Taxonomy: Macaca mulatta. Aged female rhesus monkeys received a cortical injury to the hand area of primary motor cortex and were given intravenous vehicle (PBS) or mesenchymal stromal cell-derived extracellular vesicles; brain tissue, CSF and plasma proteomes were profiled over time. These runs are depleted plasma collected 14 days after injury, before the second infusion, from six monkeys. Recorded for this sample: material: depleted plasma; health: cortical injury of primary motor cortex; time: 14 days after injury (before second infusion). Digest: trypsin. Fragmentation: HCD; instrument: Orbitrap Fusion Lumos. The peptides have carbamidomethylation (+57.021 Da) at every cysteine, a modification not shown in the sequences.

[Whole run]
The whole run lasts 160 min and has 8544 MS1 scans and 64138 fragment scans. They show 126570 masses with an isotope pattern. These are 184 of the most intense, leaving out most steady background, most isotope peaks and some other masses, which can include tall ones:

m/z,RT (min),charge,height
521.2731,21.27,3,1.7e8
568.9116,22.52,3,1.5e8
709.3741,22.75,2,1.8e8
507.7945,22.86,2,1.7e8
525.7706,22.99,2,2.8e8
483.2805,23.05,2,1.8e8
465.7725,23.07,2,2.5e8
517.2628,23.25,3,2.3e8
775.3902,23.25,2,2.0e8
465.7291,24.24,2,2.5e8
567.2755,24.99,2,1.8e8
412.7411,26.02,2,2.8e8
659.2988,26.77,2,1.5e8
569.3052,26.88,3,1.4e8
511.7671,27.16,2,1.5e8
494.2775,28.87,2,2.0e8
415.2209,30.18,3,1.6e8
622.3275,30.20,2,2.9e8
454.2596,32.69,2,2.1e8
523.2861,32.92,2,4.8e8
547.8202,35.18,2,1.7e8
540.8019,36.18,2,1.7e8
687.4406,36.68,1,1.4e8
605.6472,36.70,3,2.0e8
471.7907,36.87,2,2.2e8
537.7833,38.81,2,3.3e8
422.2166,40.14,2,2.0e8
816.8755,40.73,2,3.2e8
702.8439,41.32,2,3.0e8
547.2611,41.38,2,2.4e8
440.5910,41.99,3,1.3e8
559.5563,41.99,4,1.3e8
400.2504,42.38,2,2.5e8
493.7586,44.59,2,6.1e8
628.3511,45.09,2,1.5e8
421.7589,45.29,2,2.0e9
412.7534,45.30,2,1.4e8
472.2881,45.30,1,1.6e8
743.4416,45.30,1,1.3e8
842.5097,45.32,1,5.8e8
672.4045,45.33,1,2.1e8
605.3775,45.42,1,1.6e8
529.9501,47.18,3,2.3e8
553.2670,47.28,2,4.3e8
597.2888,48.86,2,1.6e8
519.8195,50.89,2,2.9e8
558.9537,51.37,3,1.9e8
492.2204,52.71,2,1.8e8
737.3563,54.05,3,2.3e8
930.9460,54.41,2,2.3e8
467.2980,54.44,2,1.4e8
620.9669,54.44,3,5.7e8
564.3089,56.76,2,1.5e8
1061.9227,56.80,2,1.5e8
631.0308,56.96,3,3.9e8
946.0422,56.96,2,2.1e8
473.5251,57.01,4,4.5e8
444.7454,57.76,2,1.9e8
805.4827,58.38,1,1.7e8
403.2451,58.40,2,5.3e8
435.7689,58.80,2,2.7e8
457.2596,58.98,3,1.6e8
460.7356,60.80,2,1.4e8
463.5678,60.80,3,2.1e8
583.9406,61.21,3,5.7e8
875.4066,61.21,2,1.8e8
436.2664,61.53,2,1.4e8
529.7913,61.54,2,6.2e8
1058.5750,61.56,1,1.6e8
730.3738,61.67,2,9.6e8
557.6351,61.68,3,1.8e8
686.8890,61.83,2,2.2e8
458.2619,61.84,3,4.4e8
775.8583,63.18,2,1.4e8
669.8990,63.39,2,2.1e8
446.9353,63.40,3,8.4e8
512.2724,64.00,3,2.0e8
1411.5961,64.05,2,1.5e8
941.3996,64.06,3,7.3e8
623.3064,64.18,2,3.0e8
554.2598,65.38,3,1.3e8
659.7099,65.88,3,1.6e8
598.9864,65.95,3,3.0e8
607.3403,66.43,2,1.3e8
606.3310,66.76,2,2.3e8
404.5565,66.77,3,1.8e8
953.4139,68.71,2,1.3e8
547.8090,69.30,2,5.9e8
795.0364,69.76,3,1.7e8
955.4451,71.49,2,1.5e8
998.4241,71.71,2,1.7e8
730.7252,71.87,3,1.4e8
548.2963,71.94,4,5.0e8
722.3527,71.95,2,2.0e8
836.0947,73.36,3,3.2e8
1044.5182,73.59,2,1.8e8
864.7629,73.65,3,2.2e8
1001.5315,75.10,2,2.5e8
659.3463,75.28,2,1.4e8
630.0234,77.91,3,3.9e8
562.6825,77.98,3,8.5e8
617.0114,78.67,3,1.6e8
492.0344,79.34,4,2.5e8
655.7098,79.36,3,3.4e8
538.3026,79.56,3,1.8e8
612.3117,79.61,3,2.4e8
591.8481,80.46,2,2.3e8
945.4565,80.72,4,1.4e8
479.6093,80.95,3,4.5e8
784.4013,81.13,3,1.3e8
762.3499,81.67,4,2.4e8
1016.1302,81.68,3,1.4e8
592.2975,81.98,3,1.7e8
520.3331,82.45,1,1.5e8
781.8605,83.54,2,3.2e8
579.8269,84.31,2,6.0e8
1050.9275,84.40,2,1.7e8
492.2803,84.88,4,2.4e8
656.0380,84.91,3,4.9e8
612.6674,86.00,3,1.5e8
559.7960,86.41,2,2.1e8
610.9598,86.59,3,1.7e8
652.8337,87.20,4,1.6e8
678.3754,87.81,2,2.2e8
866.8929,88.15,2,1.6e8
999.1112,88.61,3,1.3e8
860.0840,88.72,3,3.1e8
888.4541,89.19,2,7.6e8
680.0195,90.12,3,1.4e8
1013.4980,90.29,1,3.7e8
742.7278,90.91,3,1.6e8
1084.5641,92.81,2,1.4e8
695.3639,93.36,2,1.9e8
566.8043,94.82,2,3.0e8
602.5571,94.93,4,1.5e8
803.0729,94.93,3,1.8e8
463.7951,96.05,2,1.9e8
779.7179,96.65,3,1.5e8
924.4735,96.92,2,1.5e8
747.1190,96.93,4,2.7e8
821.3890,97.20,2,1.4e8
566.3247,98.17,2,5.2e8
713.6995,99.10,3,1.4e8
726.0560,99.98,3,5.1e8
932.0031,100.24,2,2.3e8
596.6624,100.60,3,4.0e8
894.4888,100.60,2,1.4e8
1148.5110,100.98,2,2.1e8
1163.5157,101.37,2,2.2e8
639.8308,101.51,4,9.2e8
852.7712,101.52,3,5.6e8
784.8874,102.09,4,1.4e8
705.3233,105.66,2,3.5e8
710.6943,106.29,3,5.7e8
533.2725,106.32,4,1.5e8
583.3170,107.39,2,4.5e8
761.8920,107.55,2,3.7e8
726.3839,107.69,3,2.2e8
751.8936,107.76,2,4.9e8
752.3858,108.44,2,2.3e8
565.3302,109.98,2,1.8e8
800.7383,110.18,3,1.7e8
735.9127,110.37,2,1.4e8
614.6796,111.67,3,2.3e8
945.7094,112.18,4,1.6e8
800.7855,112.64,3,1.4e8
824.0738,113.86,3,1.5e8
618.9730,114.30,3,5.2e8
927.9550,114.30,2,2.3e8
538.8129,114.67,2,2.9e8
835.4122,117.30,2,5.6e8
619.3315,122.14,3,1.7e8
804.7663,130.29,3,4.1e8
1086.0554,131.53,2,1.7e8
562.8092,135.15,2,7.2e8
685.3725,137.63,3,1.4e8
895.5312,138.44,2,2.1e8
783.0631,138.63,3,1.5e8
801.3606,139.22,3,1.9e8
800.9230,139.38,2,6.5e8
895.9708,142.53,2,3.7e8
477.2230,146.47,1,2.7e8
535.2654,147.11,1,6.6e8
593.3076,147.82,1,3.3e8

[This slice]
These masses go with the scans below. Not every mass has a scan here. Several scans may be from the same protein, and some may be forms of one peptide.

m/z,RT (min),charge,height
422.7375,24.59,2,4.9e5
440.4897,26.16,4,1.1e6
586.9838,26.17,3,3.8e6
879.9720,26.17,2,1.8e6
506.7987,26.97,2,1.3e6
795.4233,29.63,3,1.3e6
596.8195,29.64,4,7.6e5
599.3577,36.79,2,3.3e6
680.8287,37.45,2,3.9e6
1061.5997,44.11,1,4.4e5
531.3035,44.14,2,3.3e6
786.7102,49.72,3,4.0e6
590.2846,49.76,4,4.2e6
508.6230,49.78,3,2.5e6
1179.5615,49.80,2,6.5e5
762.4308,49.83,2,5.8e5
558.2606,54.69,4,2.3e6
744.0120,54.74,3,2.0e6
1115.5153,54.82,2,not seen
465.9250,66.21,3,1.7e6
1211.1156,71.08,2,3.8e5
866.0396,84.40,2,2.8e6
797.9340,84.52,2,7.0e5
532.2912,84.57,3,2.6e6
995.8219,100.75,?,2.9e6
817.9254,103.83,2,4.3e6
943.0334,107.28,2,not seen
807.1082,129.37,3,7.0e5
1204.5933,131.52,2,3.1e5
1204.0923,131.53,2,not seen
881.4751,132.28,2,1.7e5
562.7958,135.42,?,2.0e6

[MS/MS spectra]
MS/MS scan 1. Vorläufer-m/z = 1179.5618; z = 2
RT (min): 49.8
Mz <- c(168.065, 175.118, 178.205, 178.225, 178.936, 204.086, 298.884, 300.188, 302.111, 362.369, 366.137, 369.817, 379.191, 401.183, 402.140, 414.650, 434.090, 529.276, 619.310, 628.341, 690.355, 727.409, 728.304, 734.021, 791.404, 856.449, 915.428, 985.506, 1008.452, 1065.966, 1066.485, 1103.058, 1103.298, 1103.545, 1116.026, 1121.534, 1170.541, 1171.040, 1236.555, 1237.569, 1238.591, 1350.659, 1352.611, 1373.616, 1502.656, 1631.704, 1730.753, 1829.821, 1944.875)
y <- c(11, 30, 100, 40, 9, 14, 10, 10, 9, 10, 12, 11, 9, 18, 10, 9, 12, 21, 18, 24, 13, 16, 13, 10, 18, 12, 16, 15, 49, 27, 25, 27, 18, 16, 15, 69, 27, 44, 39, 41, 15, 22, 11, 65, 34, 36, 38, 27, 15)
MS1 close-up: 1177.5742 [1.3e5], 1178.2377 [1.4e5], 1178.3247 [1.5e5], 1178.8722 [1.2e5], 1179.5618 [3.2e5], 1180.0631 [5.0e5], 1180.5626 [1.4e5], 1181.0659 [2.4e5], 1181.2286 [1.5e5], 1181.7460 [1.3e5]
Ions assigned: y1 = 175.118, y6 = 619.310, y7 = 690.355, y8 = 791.404, y10 = 1008.452, y11 = 1121.534, y12 = 1236.555, y13 = 1373.616, y14 = 1502.656, y15 = 1631.704, y16 = 1730.753, y17 = 1829.821, y17²⁺ = 915.428, y18 = 1944.875, y19²⁺ = 1065.966, b4 = 529.276, b5 = 628.341, b6 = 727.409, b7 = 856.449, b8 = 985.506, b10 = 1237.569, b11 = 1350.659, y11-H2O = 1103.545, parent-H2O²⁺ = 1170.541, parent-NH3²⁺ = 1171.040, int WD = 302.111, int VWD = 401.183
First choice: KVWDVVEEHDIGCTAGSGKDR
Match confidence: almost certain, 99%
Other candidates: none
From: Complement C3 (LOC714514, A0A1D5QCC0)

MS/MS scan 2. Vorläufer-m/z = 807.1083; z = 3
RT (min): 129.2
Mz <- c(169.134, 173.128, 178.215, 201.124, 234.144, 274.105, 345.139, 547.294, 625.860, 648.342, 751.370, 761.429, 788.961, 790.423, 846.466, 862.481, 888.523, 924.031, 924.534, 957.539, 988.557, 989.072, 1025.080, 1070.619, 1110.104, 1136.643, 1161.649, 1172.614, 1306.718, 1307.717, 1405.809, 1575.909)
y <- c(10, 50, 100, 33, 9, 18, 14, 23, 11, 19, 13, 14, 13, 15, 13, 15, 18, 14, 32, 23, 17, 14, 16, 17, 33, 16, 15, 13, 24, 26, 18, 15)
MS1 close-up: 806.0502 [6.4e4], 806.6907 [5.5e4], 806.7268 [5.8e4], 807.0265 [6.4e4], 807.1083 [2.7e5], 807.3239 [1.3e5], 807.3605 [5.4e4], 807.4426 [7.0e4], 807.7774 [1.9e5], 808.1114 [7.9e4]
Ions assigned: y2 = 234.144, y10 = 1136.643, y12 = 1306.718, y13 = 1405.809, y15 = 1575.909, y17²⁺ = 888.523, y18²⁺ = 924.031, y19²⁺ = 988.557, y22²⁺ = 1110.104, b2 = 201.124, b17-H2O²⁺ = 790.423, a2 = 173.128, int TGD = 274.105, int TGDA = 345.139, y12 iso1 = 1307.717
First choice: VTGDAEATVGLVAVDKAVYVLNSK
Match confidence: highly likely, 90%
Other candidates: none
From: Complement C3 (LOC714514, A0A1D5QCC0)

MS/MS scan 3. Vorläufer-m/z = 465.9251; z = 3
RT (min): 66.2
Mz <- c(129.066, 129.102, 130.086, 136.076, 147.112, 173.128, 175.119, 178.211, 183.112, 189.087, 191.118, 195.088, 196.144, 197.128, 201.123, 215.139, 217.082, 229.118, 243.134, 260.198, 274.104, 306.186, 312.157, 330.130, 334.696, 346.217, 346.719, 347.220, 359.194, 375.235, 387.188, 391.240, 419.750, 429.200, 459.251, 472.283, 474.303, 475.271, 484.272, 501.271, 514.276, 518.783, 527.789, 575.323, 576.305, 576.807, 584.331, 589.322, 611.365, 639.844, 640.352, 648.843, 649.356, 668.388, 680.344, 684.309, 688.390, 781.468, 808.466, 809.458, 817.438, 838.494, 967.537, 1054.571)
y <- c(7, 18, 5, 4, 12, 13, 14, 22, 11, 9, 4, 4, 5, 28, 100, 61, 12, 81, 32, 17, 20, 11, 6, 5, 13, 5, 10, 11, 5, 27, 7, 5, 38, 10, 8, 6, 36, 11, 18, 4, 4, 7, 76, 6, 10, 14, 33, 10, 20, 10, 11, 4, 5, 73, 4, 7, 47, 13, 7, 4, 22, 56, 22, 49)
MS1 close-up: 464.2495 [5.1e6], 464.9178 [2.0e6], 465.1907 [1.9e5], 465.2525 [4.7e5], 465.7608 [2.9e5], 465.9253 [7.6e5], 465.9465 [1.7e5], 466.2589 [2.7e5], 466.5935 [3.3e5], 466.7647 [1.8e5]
Ions assigned: y1 = 175.119, y3 = 375.235, y4 = 474.303, y5 = 611.365, y5²⁺ = 306.186, y6 = 668.388, y6²⁺ = 334.696, y7 = 781.468, y7²⁺ = 391.240, y8 = 838.494, y8²⁺ = 419.750, y9 = 967.537, y9²⁺ = 484.272, y10 = 1054.571, y10²⁺ = 527.789, y11²⁺ = 584.331, y12²⁺ = 648.843, b2 = 229.118, y9-H2O²⁺ = 475.271, y10-H2O²⁺ = 518.783, y11-H2O²⁺ = 575.323, y12-H2O²⁺ = 639.844, a2 = 201.123, int SE-CO = 189.087, int GH = 195.088, int EI-CO = 215.139, int SE = 217.082, int EI = 243.134, int SEG = 274.104, int ISEG = 387.188, y12-H2O²⁺ iso1 = 640.352
First choice: VEISEGLGHVSLR
Match confidence: almost certain, 99%
Other candidates: none
From: Complement C3 (LOC714514, A0A1D5QCC0)

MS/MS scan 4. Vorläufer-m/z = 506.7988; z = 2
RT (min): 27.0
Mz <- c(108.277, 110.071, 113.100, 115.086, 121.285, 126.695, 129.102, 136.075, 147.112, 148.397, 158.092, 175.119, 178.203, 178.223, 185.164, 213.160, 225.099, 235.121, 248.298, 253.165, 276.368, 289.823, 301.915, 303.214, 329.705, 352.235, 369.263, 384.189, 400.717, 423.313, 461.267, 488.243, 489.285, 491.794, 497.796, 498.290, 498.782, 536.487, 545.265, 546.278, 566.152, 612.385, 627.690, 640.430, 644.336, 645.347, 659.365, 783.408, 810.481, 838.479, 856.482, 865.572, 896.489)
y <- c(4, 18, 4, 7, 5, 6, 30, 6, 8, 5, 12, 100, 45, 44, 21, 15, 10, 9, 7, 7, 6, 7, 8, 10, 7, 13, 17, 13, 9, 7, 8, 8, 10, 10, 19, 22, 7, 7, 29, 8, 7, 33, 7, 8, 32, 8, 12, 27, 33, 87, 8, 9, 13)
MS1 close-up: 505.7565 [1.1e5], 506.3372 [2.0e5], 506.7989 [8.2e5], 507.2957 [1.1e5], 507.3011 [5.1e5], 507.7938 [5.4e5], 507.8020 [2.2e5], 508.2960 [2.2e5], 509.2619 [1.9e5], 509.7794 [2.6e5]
Ions assigned: y1 = 175.119, y4 = 488.243, y5 = 545.265, y6 = 644.336, y7²⁺ = 400.717, b2 = 213.160, b3 = 369.263, b6 = 612.385, b8 = 838.479, y1-NH3 = 158.092, y3-NH3 = 384.189, y7-NH3 = 783.408, y8-NH3 = 896.489, b3-NH3 = 352.235, a2 = 185.164, a8 = 810.481, parent-H2O²⁺ = 497.796, parent-NH3²⁺ = 498.290
First choice: VLRVGSPER
Match confidence: almost certain, 99%
Other candidates: none
From: Complement C3 (LOC714514, A0A1D5QCC0)

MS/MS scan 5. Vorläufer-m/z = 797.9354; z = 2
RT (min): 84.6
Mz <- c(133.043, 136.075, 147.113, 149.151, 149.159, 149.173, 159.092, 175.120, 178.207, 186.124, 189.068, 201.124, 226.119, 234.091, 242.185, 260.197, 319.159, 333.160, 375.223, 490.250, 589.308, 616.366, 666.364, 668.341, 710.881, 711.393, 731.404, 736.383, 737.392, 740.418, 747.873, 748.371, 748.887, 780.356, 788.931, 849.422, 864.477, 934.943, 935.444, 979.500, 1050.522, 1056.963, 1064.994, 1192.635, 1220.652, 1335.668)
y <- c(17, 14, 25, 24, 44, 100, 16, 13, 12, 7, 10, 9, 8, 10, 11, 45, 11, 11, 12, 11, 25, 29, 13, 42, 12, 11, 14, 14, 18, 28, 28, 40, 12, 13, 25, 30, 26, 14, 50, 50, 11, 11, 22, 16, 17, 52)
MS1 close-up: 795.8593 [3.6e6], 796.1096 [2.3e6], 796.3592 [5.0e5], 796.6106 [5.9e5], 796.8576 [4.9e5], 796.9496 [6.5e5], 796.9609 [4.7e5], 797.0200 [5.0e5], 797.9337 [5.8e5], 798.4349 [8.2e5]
Ions assigned: y1 = 147.113, y2 = 260.197, y3 = 375.223, y6 = 616.366, y7 = 731.404, y13²⁺ = 740.418, b5 = 589.308, b6 = 736.383, b7 = 864.477, b8 = 979.500, b9 = 1050.522, b11 = 1220.652, b12 = 1335.668, b12²⁺ = 668.341, y2-H2O = 242.185, parent-H2O²⁺ = 788.931
First choice: DRFAVFKDAGLDLK
Match confidence: almost certain, 99%
Other candidates: none
From: Complement C3 (LOC714514, A0A1D5QCC0)

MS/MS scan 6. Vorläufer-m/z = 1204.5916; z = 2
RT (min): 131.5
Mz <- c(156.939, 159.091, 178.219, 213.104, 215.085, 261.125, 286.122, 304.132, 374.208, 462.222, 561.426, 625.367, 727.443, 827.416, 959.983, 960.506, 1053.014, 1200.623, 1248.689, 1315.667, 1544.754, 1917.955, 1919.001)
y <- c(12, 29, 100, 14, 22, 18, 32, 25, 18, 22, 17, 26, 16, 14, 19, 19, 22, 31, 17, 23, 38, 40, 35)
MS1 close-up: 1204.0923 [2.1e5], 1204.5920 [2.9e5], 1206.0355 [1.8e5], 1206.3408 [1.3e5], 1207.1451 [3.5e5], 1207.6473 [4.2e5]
Ions assigned: y5 = 625.367, y11 = 1200.623, y12 = 1315.667, y14 = 1544.754, y17 = 1917.955, b3 = 304.132, b2-H2O = 215.085, b3-H2O = 286.122, int PY = 261.125, int PYL = 374.208, immonium W = 159.091
First choice: MTAWPYLTQDGSGNFLHIEVK selected as M+1
Match confidence: highly likely, 90%
Other candidates: none
From: Complement C3 (LOC714514, A0A1D5QCC0)

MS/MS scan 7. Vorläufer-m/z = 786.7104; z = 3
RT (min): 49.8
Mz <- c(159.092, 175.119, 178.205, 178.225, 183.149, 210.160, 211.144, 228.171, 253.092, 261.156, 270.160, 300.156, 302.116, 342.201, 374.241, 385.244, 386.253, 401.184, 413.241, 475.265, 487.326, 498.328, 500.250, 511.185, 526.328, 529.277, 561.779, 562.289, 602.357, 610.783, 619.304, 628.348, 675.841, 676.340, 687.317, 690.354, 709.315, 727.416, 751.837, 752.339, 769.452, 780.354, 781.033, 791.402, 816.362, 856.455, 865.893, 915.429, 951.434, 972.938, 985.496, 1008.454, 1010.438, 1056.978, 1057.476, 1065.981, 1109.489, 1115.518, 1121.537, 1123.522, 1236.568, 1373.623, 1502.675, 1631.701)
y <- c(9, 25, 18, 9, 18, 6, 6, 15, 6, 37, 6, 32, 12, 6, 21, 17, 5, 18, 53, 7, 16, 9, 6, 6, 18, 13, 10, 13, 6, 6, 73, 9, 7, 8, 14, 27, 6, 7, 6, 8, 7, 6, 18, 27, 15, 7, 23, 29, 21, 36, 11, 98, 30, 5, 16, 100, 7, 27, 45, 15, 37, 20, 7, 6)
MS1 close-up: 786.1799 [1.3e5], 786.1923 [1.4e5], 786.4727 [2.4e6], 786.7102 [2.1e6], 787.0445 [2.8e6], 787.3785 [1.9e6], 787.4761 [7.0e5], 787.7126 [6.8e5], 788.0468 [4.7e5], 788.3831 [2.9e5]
Same neutral mass as scan 1, at another charge and at about the same time. The peaks in common include that scan's y10, y11, y12, y13, y14, y15, y17²⁺ and y19²⁺.
Ions assigned: y1 = 175.119, y4 = 475.265, y5 = 562.289, y7 = 690.354, y8 = 791.402, y9 = 951.434, y10 = 1008.454, y11 = 1121.537, y12 = 1236.568, y13 = 1373.623, y13²⁺ = 687.317, y14 = 1502.675, y14²⁺ = 751.837, y15 = 1631.701, y15²⁺ = 816.362, y16²⁺ = 865.893, y17²⁺ = 915.429, y18²⁺ = 972.938, y19²⁺ = 1065.981, y20²⁺ = 1115.518, b2 = 228.171, b4 = 529.277, b5 = 628.348, b6 = 727.416, b7 = 856.455, b8 = 985.496, b9²⁺ = 561.779, b11²⁺ = 675.841, y19-H2O²⁺ = 1056.978, y19-NH3²⁺ = 1057.476, b2-H2O = 210.160, b2-NH3 = 211.144, b10-NH3²⁺ = 610.783, a3 = 386.253, parent-NH3³⁺ = 781.033, int HD = 253.092, int WD = 302.116, int VWD = 401.184, int VWDV = 500.250, immonium W = 159.092, b11²⁺ iso1 = 676.340, y14²⁺ iso1 = 752.339
First choice: KVWDVVEEHDIGCTAGSGKDR
Match confidence: almost certain, 99%
Other candidates: none
From: Complement C3 (LOC714514, A0A1D5QCC0)

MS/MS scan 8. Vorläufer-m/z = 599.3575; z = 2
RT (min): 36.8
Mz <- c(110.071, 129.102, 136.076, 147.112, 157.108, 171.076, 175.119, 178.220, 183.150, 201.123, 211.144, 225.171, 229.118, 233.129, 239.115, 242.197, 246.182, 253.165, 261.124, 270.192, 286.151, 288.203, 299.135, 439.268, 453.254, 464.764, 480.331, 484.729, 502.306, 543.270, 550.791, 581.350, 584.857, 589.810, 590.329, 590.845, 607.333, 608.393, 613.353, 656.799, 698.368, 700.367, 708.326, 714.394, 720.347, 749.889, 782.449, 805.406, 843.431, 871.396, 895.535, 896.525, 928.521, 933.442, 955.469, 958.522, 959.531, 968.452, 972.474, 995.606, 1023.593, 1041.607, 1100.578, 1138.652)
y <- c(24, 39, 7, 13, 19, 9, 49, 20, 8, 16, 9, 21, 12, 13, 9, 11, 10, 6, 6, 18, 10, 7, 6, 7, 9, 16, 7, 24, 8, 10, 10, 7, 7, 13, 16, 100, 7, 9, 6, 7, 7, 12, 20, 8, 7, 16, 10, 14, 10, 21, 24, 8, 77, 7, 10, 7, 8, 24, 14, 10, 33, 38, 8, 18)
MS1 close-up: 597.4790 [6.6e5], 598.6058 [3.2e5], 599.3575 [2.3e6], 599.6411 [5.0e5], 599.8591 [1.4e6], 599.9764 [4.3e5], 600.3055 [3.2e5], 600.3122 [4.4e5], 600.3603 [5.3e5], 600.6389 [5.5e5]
Ions assigned: y1 = 175.119, y5 = 590.329, y8 = 928.521, y8²⁺ = 464.764, y9 = 1041.607, b2 = 270.192, b4 = 480.331, b5 = 608.393, b7 = 782.449, b8 = 895.535, b9 = 1023.593, y1-H2O = 157.108, y2-NH3 = 286.151, y6-H2O = 700.367, b2-NH3 = 253.165, b8-H2O²⁺ = 439.268, a2 = 242.197, a9 = 995.606, parent-NH3²⁺ = 590.845, int IP-CO = 183.150, int SL = 201.123, int IP = 211.144
First choice: RIPIQSSLQR
Match confidence: almost certain, 99%
Other candidates: none
From: Complement C3 (LOC714514, A0A1D5QCC0)

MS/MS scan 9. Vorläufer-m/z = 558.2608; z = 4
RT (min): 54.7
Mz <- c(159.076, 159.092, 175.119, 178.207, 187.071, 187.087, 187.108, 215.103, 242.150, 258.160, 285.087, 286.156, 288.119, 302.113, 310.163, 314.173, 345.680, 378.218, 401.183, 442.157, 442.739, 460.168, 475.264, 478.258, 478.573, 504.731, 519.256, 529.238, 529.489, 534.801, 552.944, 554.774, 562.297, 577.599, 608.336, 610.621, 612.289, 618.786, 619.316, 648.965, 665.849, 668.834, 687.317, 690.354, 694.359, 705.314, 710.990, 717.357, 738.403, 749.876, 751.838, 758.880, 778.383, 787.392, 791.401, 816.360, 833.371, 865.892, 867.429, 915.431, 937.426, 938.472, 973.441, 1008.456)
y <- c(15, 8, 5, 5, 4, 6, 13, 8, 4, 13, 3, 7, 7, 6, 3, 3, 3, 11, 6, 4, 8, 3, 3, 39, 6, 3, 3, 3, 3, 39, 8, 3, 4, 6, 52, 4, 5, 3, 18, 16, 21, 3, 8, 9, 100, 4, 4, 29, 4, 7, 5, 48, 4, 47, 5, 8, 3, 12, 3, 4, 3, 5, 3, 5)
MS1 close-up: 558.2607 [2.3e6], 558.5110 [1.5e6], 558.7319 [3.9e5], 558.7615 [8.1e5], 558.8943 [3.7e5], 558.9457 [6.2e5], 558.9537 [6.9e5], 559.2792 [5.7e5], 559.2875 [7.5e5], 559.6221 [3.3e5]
Compared with scan 1, the neutral mass is about 128.09 Da lighter. Shared peaks include that scan's y1, y6, y7, y8, y10 and y17²⁺. Shifted by that mass: scan 1's b4 to 401.183 (b3 here).
Ions assigned: y1 = 175.119, y4 = 475.264, y4³⁺ = 159.092, y5 = 562.297, y6 = 619.316, y6²⁺ = 310.163, y7 = 690.354, y7²⁺ = 345.680, y8 = 791.401, y10 = 1008.456, y10²⁺ = 504.731, y12²⁺ = 618.786, y13²⁺ = 687.317, y14²⁺ = 751.838, y15²⁺ = 816.360, y16²⁺ = 865.892, y16³⁺ = 577.599, y17²⁺ = 915.431, y17³⁺ = 610.621, y18³⁺ = 648.965, y19³⁺ = 710.990, b2 = 286.156, b3 = 401.183, a2 = 258.160, int DVV = 314.173
First choice: VWDVVEEHDIGCTAGSGKDR
Match confidence: almost certain, 99%
Other candidates: none
From: Complement C3 (LOC714514, A0A1D5QCC0)

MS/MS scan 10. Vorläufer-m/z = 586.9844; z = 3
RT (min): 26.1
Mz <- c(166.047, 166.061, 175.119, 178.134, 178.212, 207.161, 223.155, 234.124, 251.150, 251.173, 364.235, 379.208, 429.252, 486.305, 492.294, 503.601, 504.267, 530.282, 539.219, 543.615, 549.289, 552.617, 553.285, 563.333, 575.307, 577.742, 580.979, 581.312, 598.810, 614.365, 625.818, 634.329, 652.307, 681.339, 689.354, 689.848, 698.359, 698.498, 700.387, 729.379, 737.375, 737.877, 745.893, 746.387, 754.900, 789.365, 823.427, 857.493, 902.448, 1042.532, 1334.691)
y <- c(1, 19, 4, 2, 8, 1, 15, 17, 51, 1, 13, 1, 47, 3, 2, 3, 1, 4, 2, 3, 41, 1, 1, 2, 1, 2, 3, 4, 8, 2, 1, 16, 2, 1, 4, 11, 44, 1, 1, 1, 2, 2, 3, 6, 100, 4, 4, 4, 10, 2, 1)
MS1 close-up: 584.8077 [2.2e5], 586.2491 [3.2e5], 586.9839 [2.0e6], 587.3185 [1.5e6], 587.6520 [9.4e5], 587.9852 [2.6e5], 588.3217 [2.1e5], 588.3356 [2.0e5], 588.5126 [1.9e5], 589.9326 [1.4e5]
Ions assigned: y1 = 175.119, y4 = 486.305, y5 = 614.365, y7 = 857.493, y7²⁺ = 429.252, y9²⁺ = 530.282, y10²⁺ = 598.810, y11²⁺ = 634.329, y12²⁺ = 698.359, y13²⁺ = 754.900, y13³⁺ = 503.601, y14²⁺ = 823.427, y14³⁺ = 549.289, b2 = 251.150, b3 = 364.235, b4 = 492.294, b5 = 563.333, b6 = 700.387, b8 = 902.448, y9-NH3 = 1042.532, y11-NH3²⁺ = 625.818, y12-H2O²⁺ = 689.354, y12-NH3²⁺ = 689.848, y13-H2O²⁺ = 745.893, y13-NH3²⁺ = 746.387, a2 = 223.155, parent-H2O³⁺ = 580.979, parent-NH3³⁺ = 581.312, int HIQ = 379.208
First choice: IHIQAHSDSRQPLTR
Match confidence: almost certain, 99%
Other candidates: none
From: Complement C3 (LOC714514, A0A1D5QCC0)

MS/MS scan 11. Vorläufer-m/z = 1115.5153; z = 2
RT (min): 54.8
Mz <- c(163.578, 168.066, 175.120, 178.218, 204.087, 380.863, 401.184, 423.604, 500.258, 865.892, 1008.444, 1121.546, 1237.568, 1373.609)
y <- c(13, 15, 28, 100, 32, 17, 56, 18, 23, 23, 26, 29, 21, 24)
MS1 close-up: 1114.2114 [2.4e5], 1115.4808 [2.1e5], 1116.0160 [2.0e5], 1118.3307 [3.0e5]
Same neutral mass as scan 9, in a different charge state and at about the same time. The peaks in common include scan 9's b3, y1, y10 and y16²⁺.
Ions assigned: y1 = 175.120, y10 = 1008.444, y11 = 1121.546, y13 = 1373.609, y16²⁺ = 865.892, b3 = 401.184, b4 = 500.258
First choice: VWDVVEEHDIGCTAGSGKDR
Match confidence: highly likely, 90%
Other candidates: none
From: Complement C3 (LOC714514, A0A1D5QCC0)

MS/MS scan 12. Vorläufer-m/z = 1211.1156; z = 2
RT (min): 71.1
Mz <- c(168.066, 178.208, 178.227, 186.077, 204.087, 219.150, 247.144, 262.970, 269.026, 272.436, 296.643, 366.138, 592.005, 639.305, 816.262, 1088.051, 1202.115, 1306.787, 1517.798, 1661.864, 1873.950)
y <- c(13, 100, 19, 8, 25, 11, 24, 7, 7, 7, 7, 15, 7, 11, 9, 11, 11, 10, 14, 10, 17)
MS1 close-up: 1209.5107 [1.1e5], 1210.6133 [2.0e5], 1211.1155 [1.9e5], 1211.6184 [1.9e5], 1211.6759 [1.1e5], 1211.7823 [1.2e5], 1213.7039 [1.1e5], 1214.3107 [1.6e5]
Ions assigned: y5 = 639.305, y13 = 1517.798, y15 = 1661.864, y17 = 1873.950, b2 = 247.144, a2 = 219.150, parent-NH3²⁺ = 1202.115
First choice: VFVSNPDGSPADRVLVQSQNYK selected as M+1
Match confidence: about even, 60%
Other candidates: none
From: Complement C3 (LOC714514, A0A1D5QCC0), if the peptide is right

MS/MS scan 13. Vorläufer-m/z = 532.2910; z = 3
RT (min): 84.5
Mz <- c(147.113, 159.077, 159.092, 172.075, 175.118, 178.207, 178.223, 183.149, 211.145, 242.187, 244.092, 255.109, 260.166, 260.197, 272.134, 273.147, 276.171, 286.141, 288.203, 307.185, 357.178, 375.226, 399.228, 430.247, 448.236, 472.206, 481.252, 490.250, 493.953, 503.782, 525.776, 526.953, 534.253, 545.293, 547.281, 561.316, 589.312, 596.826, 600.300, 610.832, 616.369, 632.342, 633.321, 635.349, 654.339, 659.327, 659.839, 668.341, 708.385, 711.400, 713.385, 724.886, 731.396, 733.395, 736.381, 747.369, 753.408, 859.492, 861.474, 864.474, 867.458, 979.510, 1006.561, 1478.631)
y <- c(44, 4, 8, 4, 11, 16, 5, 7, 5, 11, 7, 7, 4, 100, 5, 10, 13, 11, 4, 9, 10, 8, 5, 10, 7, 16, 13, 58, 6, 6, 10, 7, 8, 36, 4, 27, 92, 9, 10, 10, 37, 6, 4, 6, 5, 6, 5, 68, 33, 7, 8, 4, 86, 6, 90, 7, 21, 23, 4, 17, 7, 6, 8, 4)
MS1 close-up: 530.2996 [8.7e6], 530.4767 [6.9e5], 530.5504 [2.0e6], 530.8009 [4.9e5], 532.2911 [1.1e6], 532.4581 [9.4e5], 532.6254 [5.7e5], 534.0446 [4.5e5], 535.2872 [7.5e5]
The same neutral mass as scan 5, at another charge and at about the same time. The peaks in common include scan 5's b7, b8, b12²⁺, y1, y2, y3, y6 and y7.
Ions assigned: y1 = 147.113, y2 = 260.197, y3 = 375.226, y6 = 616.369, y7 = 731.396, y8 = 859.492, y8²⁺ = 430.247, y9 = 1006.561, y9²⁺ = 503.782, y13³⁺ = 493.953, b2 = 272.134, b4 = 490.250, b5 = 589.312, b6 = 736.381, b7 = 864.474, b8 = 979.510, b9²⁺ = 525.776, b11²⁺ = 610.832, b12²⁺ = 668.341, b13²⁺ = 724.886, y2-H2O = 242.187, y7-H2O = 713.385, b2-NH3 = 255.109, b8-H2O²⁺ = 481.252, b12-H2O²⁺ = 659.327, a5 = 561.316, a6 = 708.385, int DAG = 244.092, int FK = 276.171, int GLD = 286.141, int DAGL = 357.178, int GLDL = 399.228
First choice: DRFAVFKDAGLDLK
Match confidence: almost certain, 99%
Other candidates: none
From: Complement C3 (LOC714514, A0A1D5QCC0)

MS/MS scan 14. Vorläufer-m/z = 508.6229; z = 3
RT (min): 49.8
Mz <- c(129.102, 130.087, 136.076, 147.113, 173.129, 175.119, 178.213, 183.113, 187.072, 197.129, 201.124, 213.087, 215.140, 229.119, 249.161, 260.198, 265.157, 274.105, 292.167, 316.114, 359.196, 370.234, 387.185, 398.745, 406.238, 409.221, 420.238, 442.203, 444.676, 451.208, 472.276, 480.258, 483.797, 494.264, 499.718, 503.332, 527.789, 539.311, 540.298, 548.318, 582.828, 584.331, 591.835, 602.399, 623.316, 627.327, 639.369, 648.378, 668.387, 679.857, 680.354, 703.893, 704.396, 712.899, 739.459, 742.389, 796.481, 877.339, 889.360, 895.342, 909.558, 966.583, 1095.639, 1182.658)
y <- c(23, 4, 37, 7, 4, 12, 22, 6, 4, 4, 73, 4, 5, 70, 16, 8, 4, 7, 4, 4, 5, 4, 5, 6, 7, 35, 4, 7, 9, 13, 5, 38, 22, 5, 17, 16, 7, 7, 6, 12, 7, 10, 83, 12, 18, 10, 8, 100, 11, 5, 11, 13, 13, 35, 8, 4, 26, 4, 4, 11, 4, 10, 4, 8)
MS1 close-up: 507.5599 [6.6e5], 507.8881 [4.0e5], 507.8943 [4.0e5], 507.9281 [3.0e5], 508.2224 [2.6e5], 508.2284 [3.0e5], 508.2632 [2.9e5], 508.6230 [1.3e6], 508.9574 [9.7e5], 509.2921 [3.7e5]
Relative to scan 3, the neutral mass is about 128.09 Da heavier. Recurring here: that scan's b2. Moved by the same mass, divided by the ion's charge: that scan's y3 to 503.332 (y4 here), y4 to 602.399 (y5 here), y5 to 739.459 (y6 here), y5²⁺ to 370.234 (y6²⁺ here), y6 to 796.481 (y7 here).
Ions assigned: y1 = 147.113, y4 = 503.332, y5 = 602.399, y6 = 739.459, y6²⁺ = 370.234, y7 = 796.481, y7²⁺ = 398.745, y8 = 909.558, y9 = 966.583, y9²⁺ = 483.797, y10 = 1095.639, y10²⁺ = 548.318, y11 = 1182.658, y11²⁺ = 591.835, y12²⁺ = 648.378, y13²⁺ = 712.899, b2 = 229.119, y1-H2O = 129.102, y1-NH3 = 130.087, y10-H2O²⁺ = 539.311, y11-H2O²⁺ = 582.828, y12-H2O²⁺ = 639.369, y13-H2O²⁺ = 703.893, a2 = 201.124, int EG = 187.072, int SEG = 274.105, y13-H2O²⁺ iso1 = 704.396
First choice: VEISEGLGHVSLRK
Match confidence: almost certain, 99%
Other candidates: none
From: Complement C3 (LOC714514, A0A1D5QCC0)

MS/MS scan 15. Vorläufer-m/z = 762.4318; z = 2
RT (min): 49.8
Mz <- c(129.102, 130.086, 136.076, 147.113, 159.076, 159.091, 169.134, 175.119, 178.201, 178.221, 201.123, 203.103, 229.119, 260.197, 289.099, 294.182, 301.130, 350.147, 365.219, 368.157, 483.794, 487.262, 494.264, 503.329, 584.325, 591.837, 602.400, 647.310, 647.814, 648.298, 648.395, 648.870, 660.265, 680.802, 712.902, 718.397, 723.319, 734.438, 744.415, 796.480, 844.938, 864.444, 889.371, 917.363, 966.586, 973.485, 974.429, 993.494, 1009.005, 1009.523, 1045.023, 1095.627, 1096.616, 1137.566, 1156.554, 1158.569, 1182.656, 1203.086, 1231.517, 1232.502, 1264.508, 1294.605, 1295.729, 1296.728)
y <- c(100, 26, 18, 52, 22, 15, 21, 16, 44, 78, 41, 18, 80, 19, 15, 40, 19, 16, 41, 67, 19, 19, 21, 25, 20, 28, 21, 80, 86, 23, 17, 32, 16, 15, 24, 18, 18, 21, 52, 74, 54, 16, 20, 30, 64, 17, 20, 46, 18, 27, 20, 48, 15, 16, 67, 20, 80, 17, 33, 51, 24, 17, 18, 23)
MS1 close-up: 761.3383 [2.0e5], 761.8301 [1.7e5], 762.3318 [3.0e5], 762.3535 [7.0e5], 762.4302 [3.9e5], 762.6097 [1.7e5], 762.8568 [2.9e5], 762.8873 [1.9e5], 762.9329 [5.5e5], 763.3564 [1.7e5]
Same neutral mass as scan 14, in a different charge state and at about the same time. The peaks in common include scan 14's y5, y7, y9, y9²⁺, y10, y11, y11²⁺ and y13²⁺.
Ions assigned: y1 = 147.113, y4 = 503.329, y5 = 602.400, y7 = 796.480, y9 = 966.586, y9²⁺ = 483.794, y10 = 1095.627, y11 = 1182.656, y11²⁺ = 591.837, y12 = 1295.729, y13²⁺ = 712.902, b2 = 229.119, y1-H2O = 129.102, y1-NH3 = 130.086, a2 = 201.123, y12 iso1 = 1296.728
First choice: VEISEGLGHVSLRK
Match confidence: almost certain, 99%
Other candidates: none
From: Complement C3 (LOC714514, A0A1D5QCC0)
Likely interfering peptide: TEHYEEQIEAFK, charge 2, m/z 762.35; its peaks: y2 = 294.182, y3 = 365.219, b3 = 368.157, y4 = 494.264, b5 = 660.265, y7 = 864.444, b7 = 917.363, y8 = 993.494, y9 = 1156.554

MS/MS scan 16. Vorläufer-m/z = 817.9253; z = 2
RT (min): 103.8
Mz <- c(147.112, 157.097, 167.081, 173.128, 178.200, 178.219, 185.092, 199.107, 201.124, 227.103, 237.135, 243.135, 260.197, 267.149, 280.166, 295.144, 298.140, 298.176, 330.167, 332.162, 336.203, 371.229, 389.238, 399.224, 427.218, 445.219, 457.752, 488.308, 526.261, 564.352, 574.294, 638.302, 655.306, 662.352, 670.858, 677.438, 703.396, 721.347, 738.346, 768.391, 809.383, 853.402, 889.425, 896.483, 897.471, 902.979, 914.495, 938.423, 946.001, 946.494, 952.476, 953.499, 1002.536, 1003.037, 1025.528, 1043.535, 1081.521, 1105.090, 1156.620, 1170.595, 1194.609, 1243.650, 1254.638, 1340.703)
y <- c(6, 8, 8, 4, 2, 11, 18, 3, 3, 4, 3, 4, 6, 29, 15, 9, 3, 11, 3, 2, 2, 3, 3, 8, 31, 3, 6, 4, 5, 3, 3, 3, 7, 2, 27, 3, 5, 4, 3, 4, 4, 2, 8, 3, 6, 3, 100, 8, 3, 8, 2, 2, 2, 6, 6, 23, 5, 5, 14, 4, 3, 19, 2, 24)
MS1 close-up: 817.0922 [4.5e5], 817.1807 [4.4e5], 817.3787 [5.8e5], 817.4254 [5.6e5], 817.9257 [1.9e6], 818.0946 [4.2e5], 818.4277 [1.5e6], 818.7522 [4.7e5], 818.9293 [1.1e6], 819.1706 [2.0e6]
Ions assigned: y1 = 147.112, y2 = 260.197, y3 = 389.238, y4 = 488.308, y6 = 703.396, y8 = 914.495, y8²⁺ = 457.752, y9 = 1043.535, y10 = 1156.620, y11 = 1243.650, y12 = 1340.703, y12²⁺ = 670.858, b2 = 295.144, b6 = 721.347, y3-H2O = 371.229, y8-H2O = 896.483, y8-NH3 = 897.471, y9-H2O = 1025.528, a2 = 267.149, int PS-CO = 157.097, int PS-H2O = 167.081, int SL-CO = 173.128, int PS = 185.092, int EP-CO = 199.107, int SL = 201.124, int EP = 227.103, int LE = 243.135, int PSL-H2O = 280.166, int PSL = 298.176, int SLE = 330.167, int FPS = 332.162, int PSLE = 427.218, int PNSQV = 526.261, int PNSQVE = 655.306
First choice: FFPSLEPNSQVELK
Match confidence: almost certain, 99%
Other candidates: none
From: Complement C3 (LOC714514, A0A1D5QCC0)

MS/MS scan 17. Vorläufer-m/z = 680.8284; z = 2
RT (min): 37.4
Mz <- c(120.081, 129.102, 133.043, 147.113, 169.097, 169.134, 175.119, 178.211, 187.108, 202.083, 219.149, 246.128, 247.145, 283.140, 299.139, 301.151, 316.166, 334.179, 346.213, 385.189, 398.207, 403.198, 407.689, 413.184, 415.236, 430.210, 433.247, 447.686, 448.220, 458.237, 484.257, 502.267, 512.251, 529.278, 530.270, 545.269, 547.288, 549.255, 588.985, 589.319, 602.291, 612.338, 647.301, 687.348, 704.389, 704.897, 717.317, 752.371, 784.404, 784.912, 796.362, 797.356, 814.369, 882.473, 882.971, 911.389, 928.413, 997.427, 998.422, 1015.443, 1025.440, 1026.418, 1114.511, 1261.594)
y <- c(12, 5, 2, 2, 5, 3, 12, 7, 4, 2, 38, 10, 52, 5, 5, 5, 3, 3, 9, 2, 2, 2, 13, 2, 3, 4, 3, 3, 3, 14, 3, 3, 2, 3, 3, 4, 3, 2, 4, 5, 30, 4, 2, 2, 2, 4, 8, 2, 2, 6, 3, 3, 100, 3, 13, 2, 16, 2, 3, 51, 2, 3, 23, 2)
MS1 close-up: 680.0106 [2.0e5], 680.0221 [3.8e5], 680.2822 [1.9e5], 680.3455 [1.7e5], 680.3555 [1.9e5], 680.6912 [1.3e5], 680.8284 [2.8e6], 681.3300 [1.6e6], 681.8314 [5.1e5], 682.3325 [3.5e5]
Ions assigned: y1 = 175.119, y4 = 458.237, y5 = 545.269, y6 = 602.291, y7 = 717.317, y8 = 814.369, y8²⁺ = 407.689, y9 = 928.413, y10 = 1015.443, y11 = 1114.511, y12 = 1261.594, b2 = 247.145, b3 = 346.213, b4 = 433.247, b5 = 547.288, y8-H2O = 796.362, y9-NH3 = 911.389, y10-H2O = 997.427, y10-NH3 = 998.422, b4-H2O = 415.236, b5-H2O = 529.278, a2 = 219.149, int PA = 169.097, int VS = 187.108, int SN = 202.083, int VSN-H2O = 283.140, int VSN = 301.151, int FVS-H2O = 316.166, int FVS = 334.179, int VSNP = 398.207, int FVSN = 448.220, immonium F = 120.081
First choice: VFVSNPDGSPADR
Match confidence: almost certain, 99%
Other candidates: none
From: Complement C3 (LOC714514, A0A1D5QCC0)

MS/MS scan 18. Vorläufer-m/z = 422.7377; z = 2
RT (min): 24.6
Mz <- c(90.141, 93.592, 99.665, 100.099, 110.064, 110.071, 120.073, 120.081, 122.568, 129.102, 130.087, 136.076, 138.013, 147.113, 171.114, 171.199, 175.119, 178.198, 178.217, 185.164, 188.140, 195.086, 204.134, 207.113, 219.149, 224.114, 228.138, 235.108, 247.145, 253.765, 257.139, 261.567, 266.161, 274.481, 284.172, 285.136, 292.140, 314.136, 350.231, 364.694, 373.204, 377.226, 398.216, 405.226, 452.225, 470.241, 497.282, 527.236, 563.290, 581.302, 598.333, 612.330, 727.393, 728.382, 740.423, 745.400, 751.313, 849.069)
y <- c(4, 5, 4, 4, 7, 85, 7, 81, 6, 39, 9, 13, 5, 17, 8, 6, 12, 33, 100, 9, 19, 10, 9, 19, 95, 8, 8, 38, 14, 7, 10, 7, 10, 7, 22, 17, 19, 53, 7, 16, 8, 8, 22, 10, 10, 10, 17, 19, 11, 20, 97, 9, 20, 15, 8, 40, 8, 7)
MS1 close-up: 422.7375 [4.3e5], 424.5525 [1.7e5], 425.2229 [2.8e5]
Ions assigned: y1 = 147.113, y2 = 284.172, y3 = 398.216, y4 = 497.282, y5 = 598.333, y6 = 745.400, y6²⁺ = 373.204, b2 = 247.145, y1-H2O = 129.102, y1-NH3 = 130.087, y2-H2O = 266.161, y5-NH3 = 581.302, y6-H2O = 727.393, y6-NH3²⁺ = 364.694, a2 = 219.149, int TVNH = 452.225, immonium H = 110.071, immonium F = 120.081
First choice: VFTVNHK
Match confidence: almost certain, 99%
Other candidates: none
From: Complement C3 (LOC714514, A0A1D5QCC0)

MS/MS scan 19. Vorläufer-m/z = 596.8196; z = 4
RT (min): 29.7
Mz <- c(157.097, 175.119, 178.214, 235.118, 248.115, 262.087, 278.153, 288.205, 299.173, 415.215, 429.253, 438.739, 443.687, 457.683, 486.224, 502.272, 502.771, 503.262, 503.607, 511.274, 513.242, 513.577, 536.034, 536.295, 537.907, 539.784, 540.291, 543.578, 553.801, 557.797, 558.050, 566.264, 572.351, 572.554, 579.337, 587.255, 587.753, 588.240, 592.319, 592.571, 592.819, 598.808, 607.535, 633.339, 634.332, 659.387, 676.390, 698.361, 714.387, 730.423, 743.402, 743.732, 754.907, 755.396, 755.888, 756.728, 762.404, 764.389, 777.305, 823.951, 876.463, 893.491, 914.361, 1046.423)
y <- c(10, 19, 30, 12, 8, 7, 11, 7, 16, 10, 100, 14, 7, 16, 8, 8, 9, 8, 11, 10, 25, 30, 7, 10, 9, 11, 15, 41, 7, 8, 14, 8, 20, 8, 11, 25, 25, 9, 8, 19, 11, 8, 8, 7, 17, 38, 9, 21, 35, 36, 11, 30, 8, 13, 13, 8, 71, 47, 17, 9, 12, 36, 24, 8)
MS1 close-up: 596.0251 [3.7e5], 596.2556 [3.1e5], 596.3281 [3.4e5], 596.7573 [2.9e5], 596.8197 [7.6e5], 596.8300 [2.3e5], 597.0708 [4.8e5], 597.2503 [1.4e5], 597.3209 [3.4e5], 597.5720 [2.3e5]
Against scan 10, the neutral mass is about 625.32 Da heavier. Shared peaks include scan 10's y1, y7²⁺, y10²⁺, y11²⁺, y12²⁺, y13²⁺ and y13³⁺. Shifted by that mass: that scan's b2 to 876.463 (b8 here).
Ions assigned: y1 = 175.119, y7²⁺ = 429.253, y10²⁺ = 598.808, y11²⁺ = 634.332, y12²⁺ = 698.361, y13²⁺ = 754.907, y13³⁺ = 503.607, y18³⁺ = 714.387, y19³⁺ = 743.402, y19⁴⁺ = 557.797, y20³⁺ = 762.404, b2 = 157.097, b8 = 876.463, b8²⁺ = 438.739, b14²⁺ = 764.389, y5-NH3²⁺ = 299.173, b14-H2O²⁺ = 755.396, b14-NH3²⁺ = 755.888, parent-H2O⁴⁺ = 592.319, parent-NH3⁴⁺ = 592.571, int ERIH = 536.295, y19⁴⁺ iso1 = 558.050, parent-NH3⁴⁺ iso1 = 592.819
First choice: VGSPERIHIQAHSDSRQPLTR
Match confidence: highly likely, 90%
Other candidates: none
From: Complement C3 (LOC714514, A0A1D5QCC0)
Likely interfering peptide: LGQYASPTAKR, charge 2, m/z 596.33; its peaks: y5 = 572.351, y6 = 659.387, y7 = 730.423, y8 = 893.491

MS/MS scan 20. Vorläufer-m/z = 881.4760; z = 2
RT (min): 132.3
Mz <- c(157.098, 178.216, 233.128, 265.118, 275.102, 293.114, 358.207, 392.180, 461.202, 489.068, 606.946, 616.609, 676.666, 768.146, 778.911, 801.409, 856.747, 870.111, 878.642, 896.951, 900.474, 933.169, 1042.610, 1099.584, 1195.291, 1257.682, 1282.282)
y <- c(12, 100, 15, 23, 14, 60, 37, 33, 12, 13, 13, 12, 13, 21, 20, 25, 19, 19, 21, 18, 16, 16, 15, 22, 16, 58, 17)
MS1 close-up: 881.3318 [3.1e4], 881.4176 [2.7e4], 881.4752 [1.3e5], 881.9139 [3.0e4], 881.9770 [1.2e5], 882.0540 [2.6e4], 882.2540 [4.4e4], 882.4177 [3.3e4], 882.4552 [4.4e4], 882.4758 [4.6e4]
Ions assigned: y3 = 358.207, y11 = 1257.682, b2 = 293.114, b3 = 392.180, b2-H2O = 275.102, a2 = 265.118, int PSFE = 461.202
First choice: EYVLPSFEVQLVPNK
Match confidence: highly likely, 90%
Other candidates: none
From: Complement C3 (LOC714514, A0A1D5QCC0)

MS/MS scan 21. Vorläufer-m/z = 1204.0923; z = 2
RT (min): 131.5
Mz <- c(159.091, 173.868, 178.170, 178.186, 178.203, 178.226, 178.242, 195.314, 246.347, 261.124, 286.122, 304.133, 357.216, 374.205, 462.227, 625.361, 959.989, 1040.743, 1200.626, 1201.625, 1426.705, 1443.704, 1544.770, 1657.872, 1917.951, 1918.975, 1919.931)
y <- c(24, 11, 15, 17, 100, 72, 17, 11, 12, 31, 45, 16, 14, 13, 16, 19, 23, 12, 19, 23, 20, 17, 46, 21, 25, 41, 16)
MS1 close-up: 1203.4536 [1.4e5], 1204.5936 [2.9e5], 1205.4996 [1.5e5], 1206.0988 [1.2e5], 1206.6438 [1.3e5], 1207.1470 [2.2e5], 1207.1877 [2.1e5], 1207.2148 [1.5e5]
Ions assigned: y5 = 625.361, y11 = 1200.626, y13 = 1443.704, y14 = 1544.770, y15 = 1657.872, y17 = 1917.951, b3 = 304.133, y3-H2O = 357.216, y13-NH3 = 1426.705, b3-H2O = 286.122, int PYL = 374.205, immonium W = 159.091, y11 iso1 = 1201.625
First choice: MTAWPYLTQDGSGNFLHIEVK
Match confidence: highly likely, 90%
Other candidates: none
From: Complement C3 (LOC714514, A0A1D5QCC0)

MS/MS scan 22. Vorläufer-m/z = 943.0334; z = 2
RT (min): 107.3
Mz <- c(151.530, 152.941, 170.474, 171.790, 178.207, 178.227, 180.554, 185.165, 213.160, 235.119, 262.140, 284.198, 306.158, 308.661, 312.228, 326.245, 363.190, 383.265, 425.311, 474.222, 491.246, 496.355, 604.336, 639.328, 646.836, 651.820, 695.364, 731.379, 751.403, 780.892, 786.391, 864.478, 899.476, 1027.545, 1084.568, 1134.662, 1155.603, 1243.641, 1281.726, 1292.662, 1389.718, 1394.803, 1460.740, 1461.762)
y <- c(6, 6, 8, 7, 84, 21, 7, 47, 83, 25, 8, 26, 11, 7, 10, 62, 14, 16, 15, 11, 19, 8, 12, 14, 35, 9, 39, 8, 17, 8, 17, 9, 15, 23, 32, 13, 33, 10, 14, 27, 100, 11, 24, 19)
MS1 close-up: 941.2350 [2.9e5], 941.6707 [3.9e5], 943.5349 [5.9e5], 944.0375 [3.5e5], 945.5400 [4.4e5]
Ions assigned: y2 = 262.140, y3 = 363.190, y4 = 491.246, y5 = 604.336, y6 = 751.403, y7 = 864.478, y8 = 1027.545, y9 = 1084.568, y10 = 1155.603, y11 = 1292.662, y11²⁺ = 646.836, y12 = 1389.718, y12²⁺ = 695.364, y13 = 1460.740, b2 = 213.160, b3 = 326.245, b4 = 425.311, b5 = 496.355, b11 = 1134.662, b12 = 1281.726, b13 = 1394.803, y4-NH3 = 474.222, a2 = 185.165, int PH = 235.119, int LVA = 284.198, int APH = 306.158, int VLV = 312.228, int VLVA = 383.265, int PHAGYI = 639.328
First choice: IVLVAPHAGYIFIQTDK
Match confidence: almost certain, 99%
Other candidates: none
From: Complement C3 (LOC714514, A0A1D5QCC0)

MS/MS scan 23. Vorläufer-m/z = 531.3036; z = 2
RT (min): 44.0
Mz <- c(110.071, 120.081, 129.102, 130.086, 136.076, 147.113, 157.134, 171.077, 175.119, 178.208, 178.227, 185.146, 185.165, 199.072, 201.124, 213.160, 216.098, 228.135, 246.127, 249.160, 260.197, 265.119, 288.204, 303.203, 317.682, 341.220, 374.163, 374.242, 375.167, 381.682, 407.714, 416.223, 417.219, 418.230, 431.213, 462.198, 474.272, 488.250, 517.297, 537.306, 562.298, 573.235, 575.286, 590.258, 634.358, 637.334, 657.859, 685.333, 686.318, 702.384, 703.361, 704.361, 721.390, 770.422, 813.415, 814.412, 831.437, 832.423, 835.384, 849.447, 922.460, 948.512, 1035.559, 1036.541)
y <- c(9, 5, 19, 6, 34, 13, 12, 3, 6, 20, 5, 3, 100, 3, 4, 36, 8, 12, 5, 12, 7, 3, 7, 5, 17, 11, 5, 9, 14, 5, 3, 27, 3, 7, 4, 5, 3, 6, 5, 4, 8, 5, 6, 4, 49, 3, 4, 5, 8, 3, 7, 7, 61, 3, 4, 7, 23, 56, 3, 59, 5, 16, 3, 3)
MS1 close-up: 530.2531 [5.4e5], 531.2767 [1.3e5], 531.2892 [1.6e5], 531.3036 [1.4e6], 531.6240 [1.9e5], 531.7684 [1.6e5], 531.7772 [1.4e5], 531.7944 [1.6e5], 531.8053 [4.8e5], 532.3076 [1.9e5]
Ions assigned: y1 = 147.113, y2 = 260.197, y3 = 374.242, y4 = 537.306, y5 = 634.358, y5²⁺ = 317.682, y6 = 721.390, y7 = 849.447, y8 = 948.512, b2 = 213.160, b3 = 341.220, y1-H2O = 129.102, y1-NH3 = 130.086, y6-NH3 = 704.361, y7-H2O = 831.437, y7-NH3 = 832.423, y7-H2O²⁺ = 416.223, a2 = 185.165, int QS = 216.098, int VQ = 228.135, int PYN = 375.167, int SPYN = 462.198, int PYNI = 488.250, immonium Y = 136.076
First choice: IVQSPYNIK
Match confidence: almost certain, 99%
Other candidates: none
From: Complement C3 (LOC714514, A0A1D5QCC0)

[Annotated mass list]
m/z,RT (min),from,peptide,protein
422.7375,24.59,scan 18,VFTVNHK,Complement C3 (A0A1D5QCC0)
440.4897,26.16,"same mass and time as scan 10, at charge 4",IHIQAHSDSRQPLTR,Complement C3 (A0A1D5QCC0)
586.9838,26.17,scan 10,IHIQAHSDSRQPLTR,Complement C3 (A0A1D5QCC0)
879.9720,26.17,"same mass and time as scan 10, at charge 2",IHIQAHSDSRQPLTR,Complement C3 (A0A1D5QCC0)
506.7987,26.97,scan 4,VLRVGSPER,Complement C3 (A0A1D5QCC0)
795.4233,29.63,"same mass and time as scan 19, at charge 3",VGSPERIHIQAHSDSRQPLTR,Complement C3 (A0A1D5QCC0)
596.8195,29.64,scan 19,VGSPERIHIQAHSDSRQPLTR,Complement C3 (A0A1D5QCC0)
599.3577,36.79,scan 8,RIPIQSSLQR,Complement C3 (A0A1D5QCC0)
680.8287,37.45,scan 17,VFVSNPDGSPADR,Complement C3 (A0A1D5QCC0)
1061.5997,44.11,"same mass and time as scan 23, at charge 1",IVQSPYNIK,Complement C3 (A0A1D5QCC0)
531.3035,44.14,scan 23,IVQSPYNIK,Complement C3 (A0A1D5QCC0)
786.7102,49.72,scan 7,KVWDVVEEHDIGCTAGSGKDR,Complement C3 (A0A1D5QCC0)
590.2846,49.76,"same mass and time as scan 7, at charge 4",KVWDVVEEHDIGCTAGSGKDR,Complement C3 (A0A1D5QCC0)
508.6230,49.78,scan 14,VEISEGLGHVSLRK,Complement C3 (A0A1D5QCC0)
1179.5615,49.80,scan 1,KVWDVVEEHDIGCTAGSGKDR,Complement C3 (A0A1D5QCC0)
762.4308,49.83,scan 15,VEISEGLGHVSLRK,Complement C3 (A0A1D5QCC0)
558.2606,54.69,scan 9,VWDVVEEHDIGCTAGSGKDR,Complement C3 (A0A1D5QCC0)
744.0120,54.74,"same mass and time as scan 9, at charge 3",VWDVVEEHDIGCTAGSGKDR,Complement C3 (A0A1D5QCC0)
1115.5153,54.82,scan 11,VWDVVEEHDIGCTAGSGKDR,Complement C3 (A0A1D5QCC0)
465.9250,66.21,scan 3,VEISEGLGHVSLR,Complement C3 (A0A1D5QCC0)
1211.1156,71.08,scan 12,VFVSNPDGSPADRVLVQSQNYK selected as M+1 (uncertain),"Complement C3 (A0A1D5QCC0), if the peptide is right"
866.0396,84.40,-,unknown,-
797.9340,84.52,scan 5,DRFAVFKDAGLDLK,Complement C3 (A0A1D5QCC0)
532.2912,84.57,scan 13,DRFAVFKDAGLDLK,Complement C3 (A0A1D5QCC0)
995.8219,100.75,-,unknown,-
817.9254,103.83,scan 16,FFPSLEPNSQVELK,Complement C3 (A0A1D5QCC0)
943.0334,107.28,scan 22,IVLVAPHAGYIFIQTDK,Complement C3 (A0A1D5QCC0)
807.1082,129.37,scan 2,VTGDAEATVGLVAVDKAVYVLNSK,Complement C3 (A0A1D5QCC0)
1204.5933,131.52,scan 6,MTAWPYLTQDGSGNFLHIEVK selected as M+1,Complement C3 (A0A1D5QCC0)
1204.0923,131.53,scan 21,MTAWPYLTQDGSGNFLHIEVK,Complement C3 (A0A1D5QCC0)
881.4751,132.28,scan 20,EYVLPSFEVQLVPNK,Complement C3 (A0A1D5QCC0)
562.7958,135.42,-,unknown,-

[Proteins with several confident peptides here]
- Scans 1, 2, 3, 4, 5, 6, 7, 8, 9, 10, 11, 13, 14, 15, 16, 17, 18, 19, 20, 21, 22 and 23: 17 peptides of Complement C3 (LOC714514, A0A1D5QCC0). These scans cover residues 121-144, 216-232, 245-251, 320-334, 374-397, 439-447, 465-477, 528-548, 661-698 and 705-737 of its 1747 residues. Scan 12 may belong here too.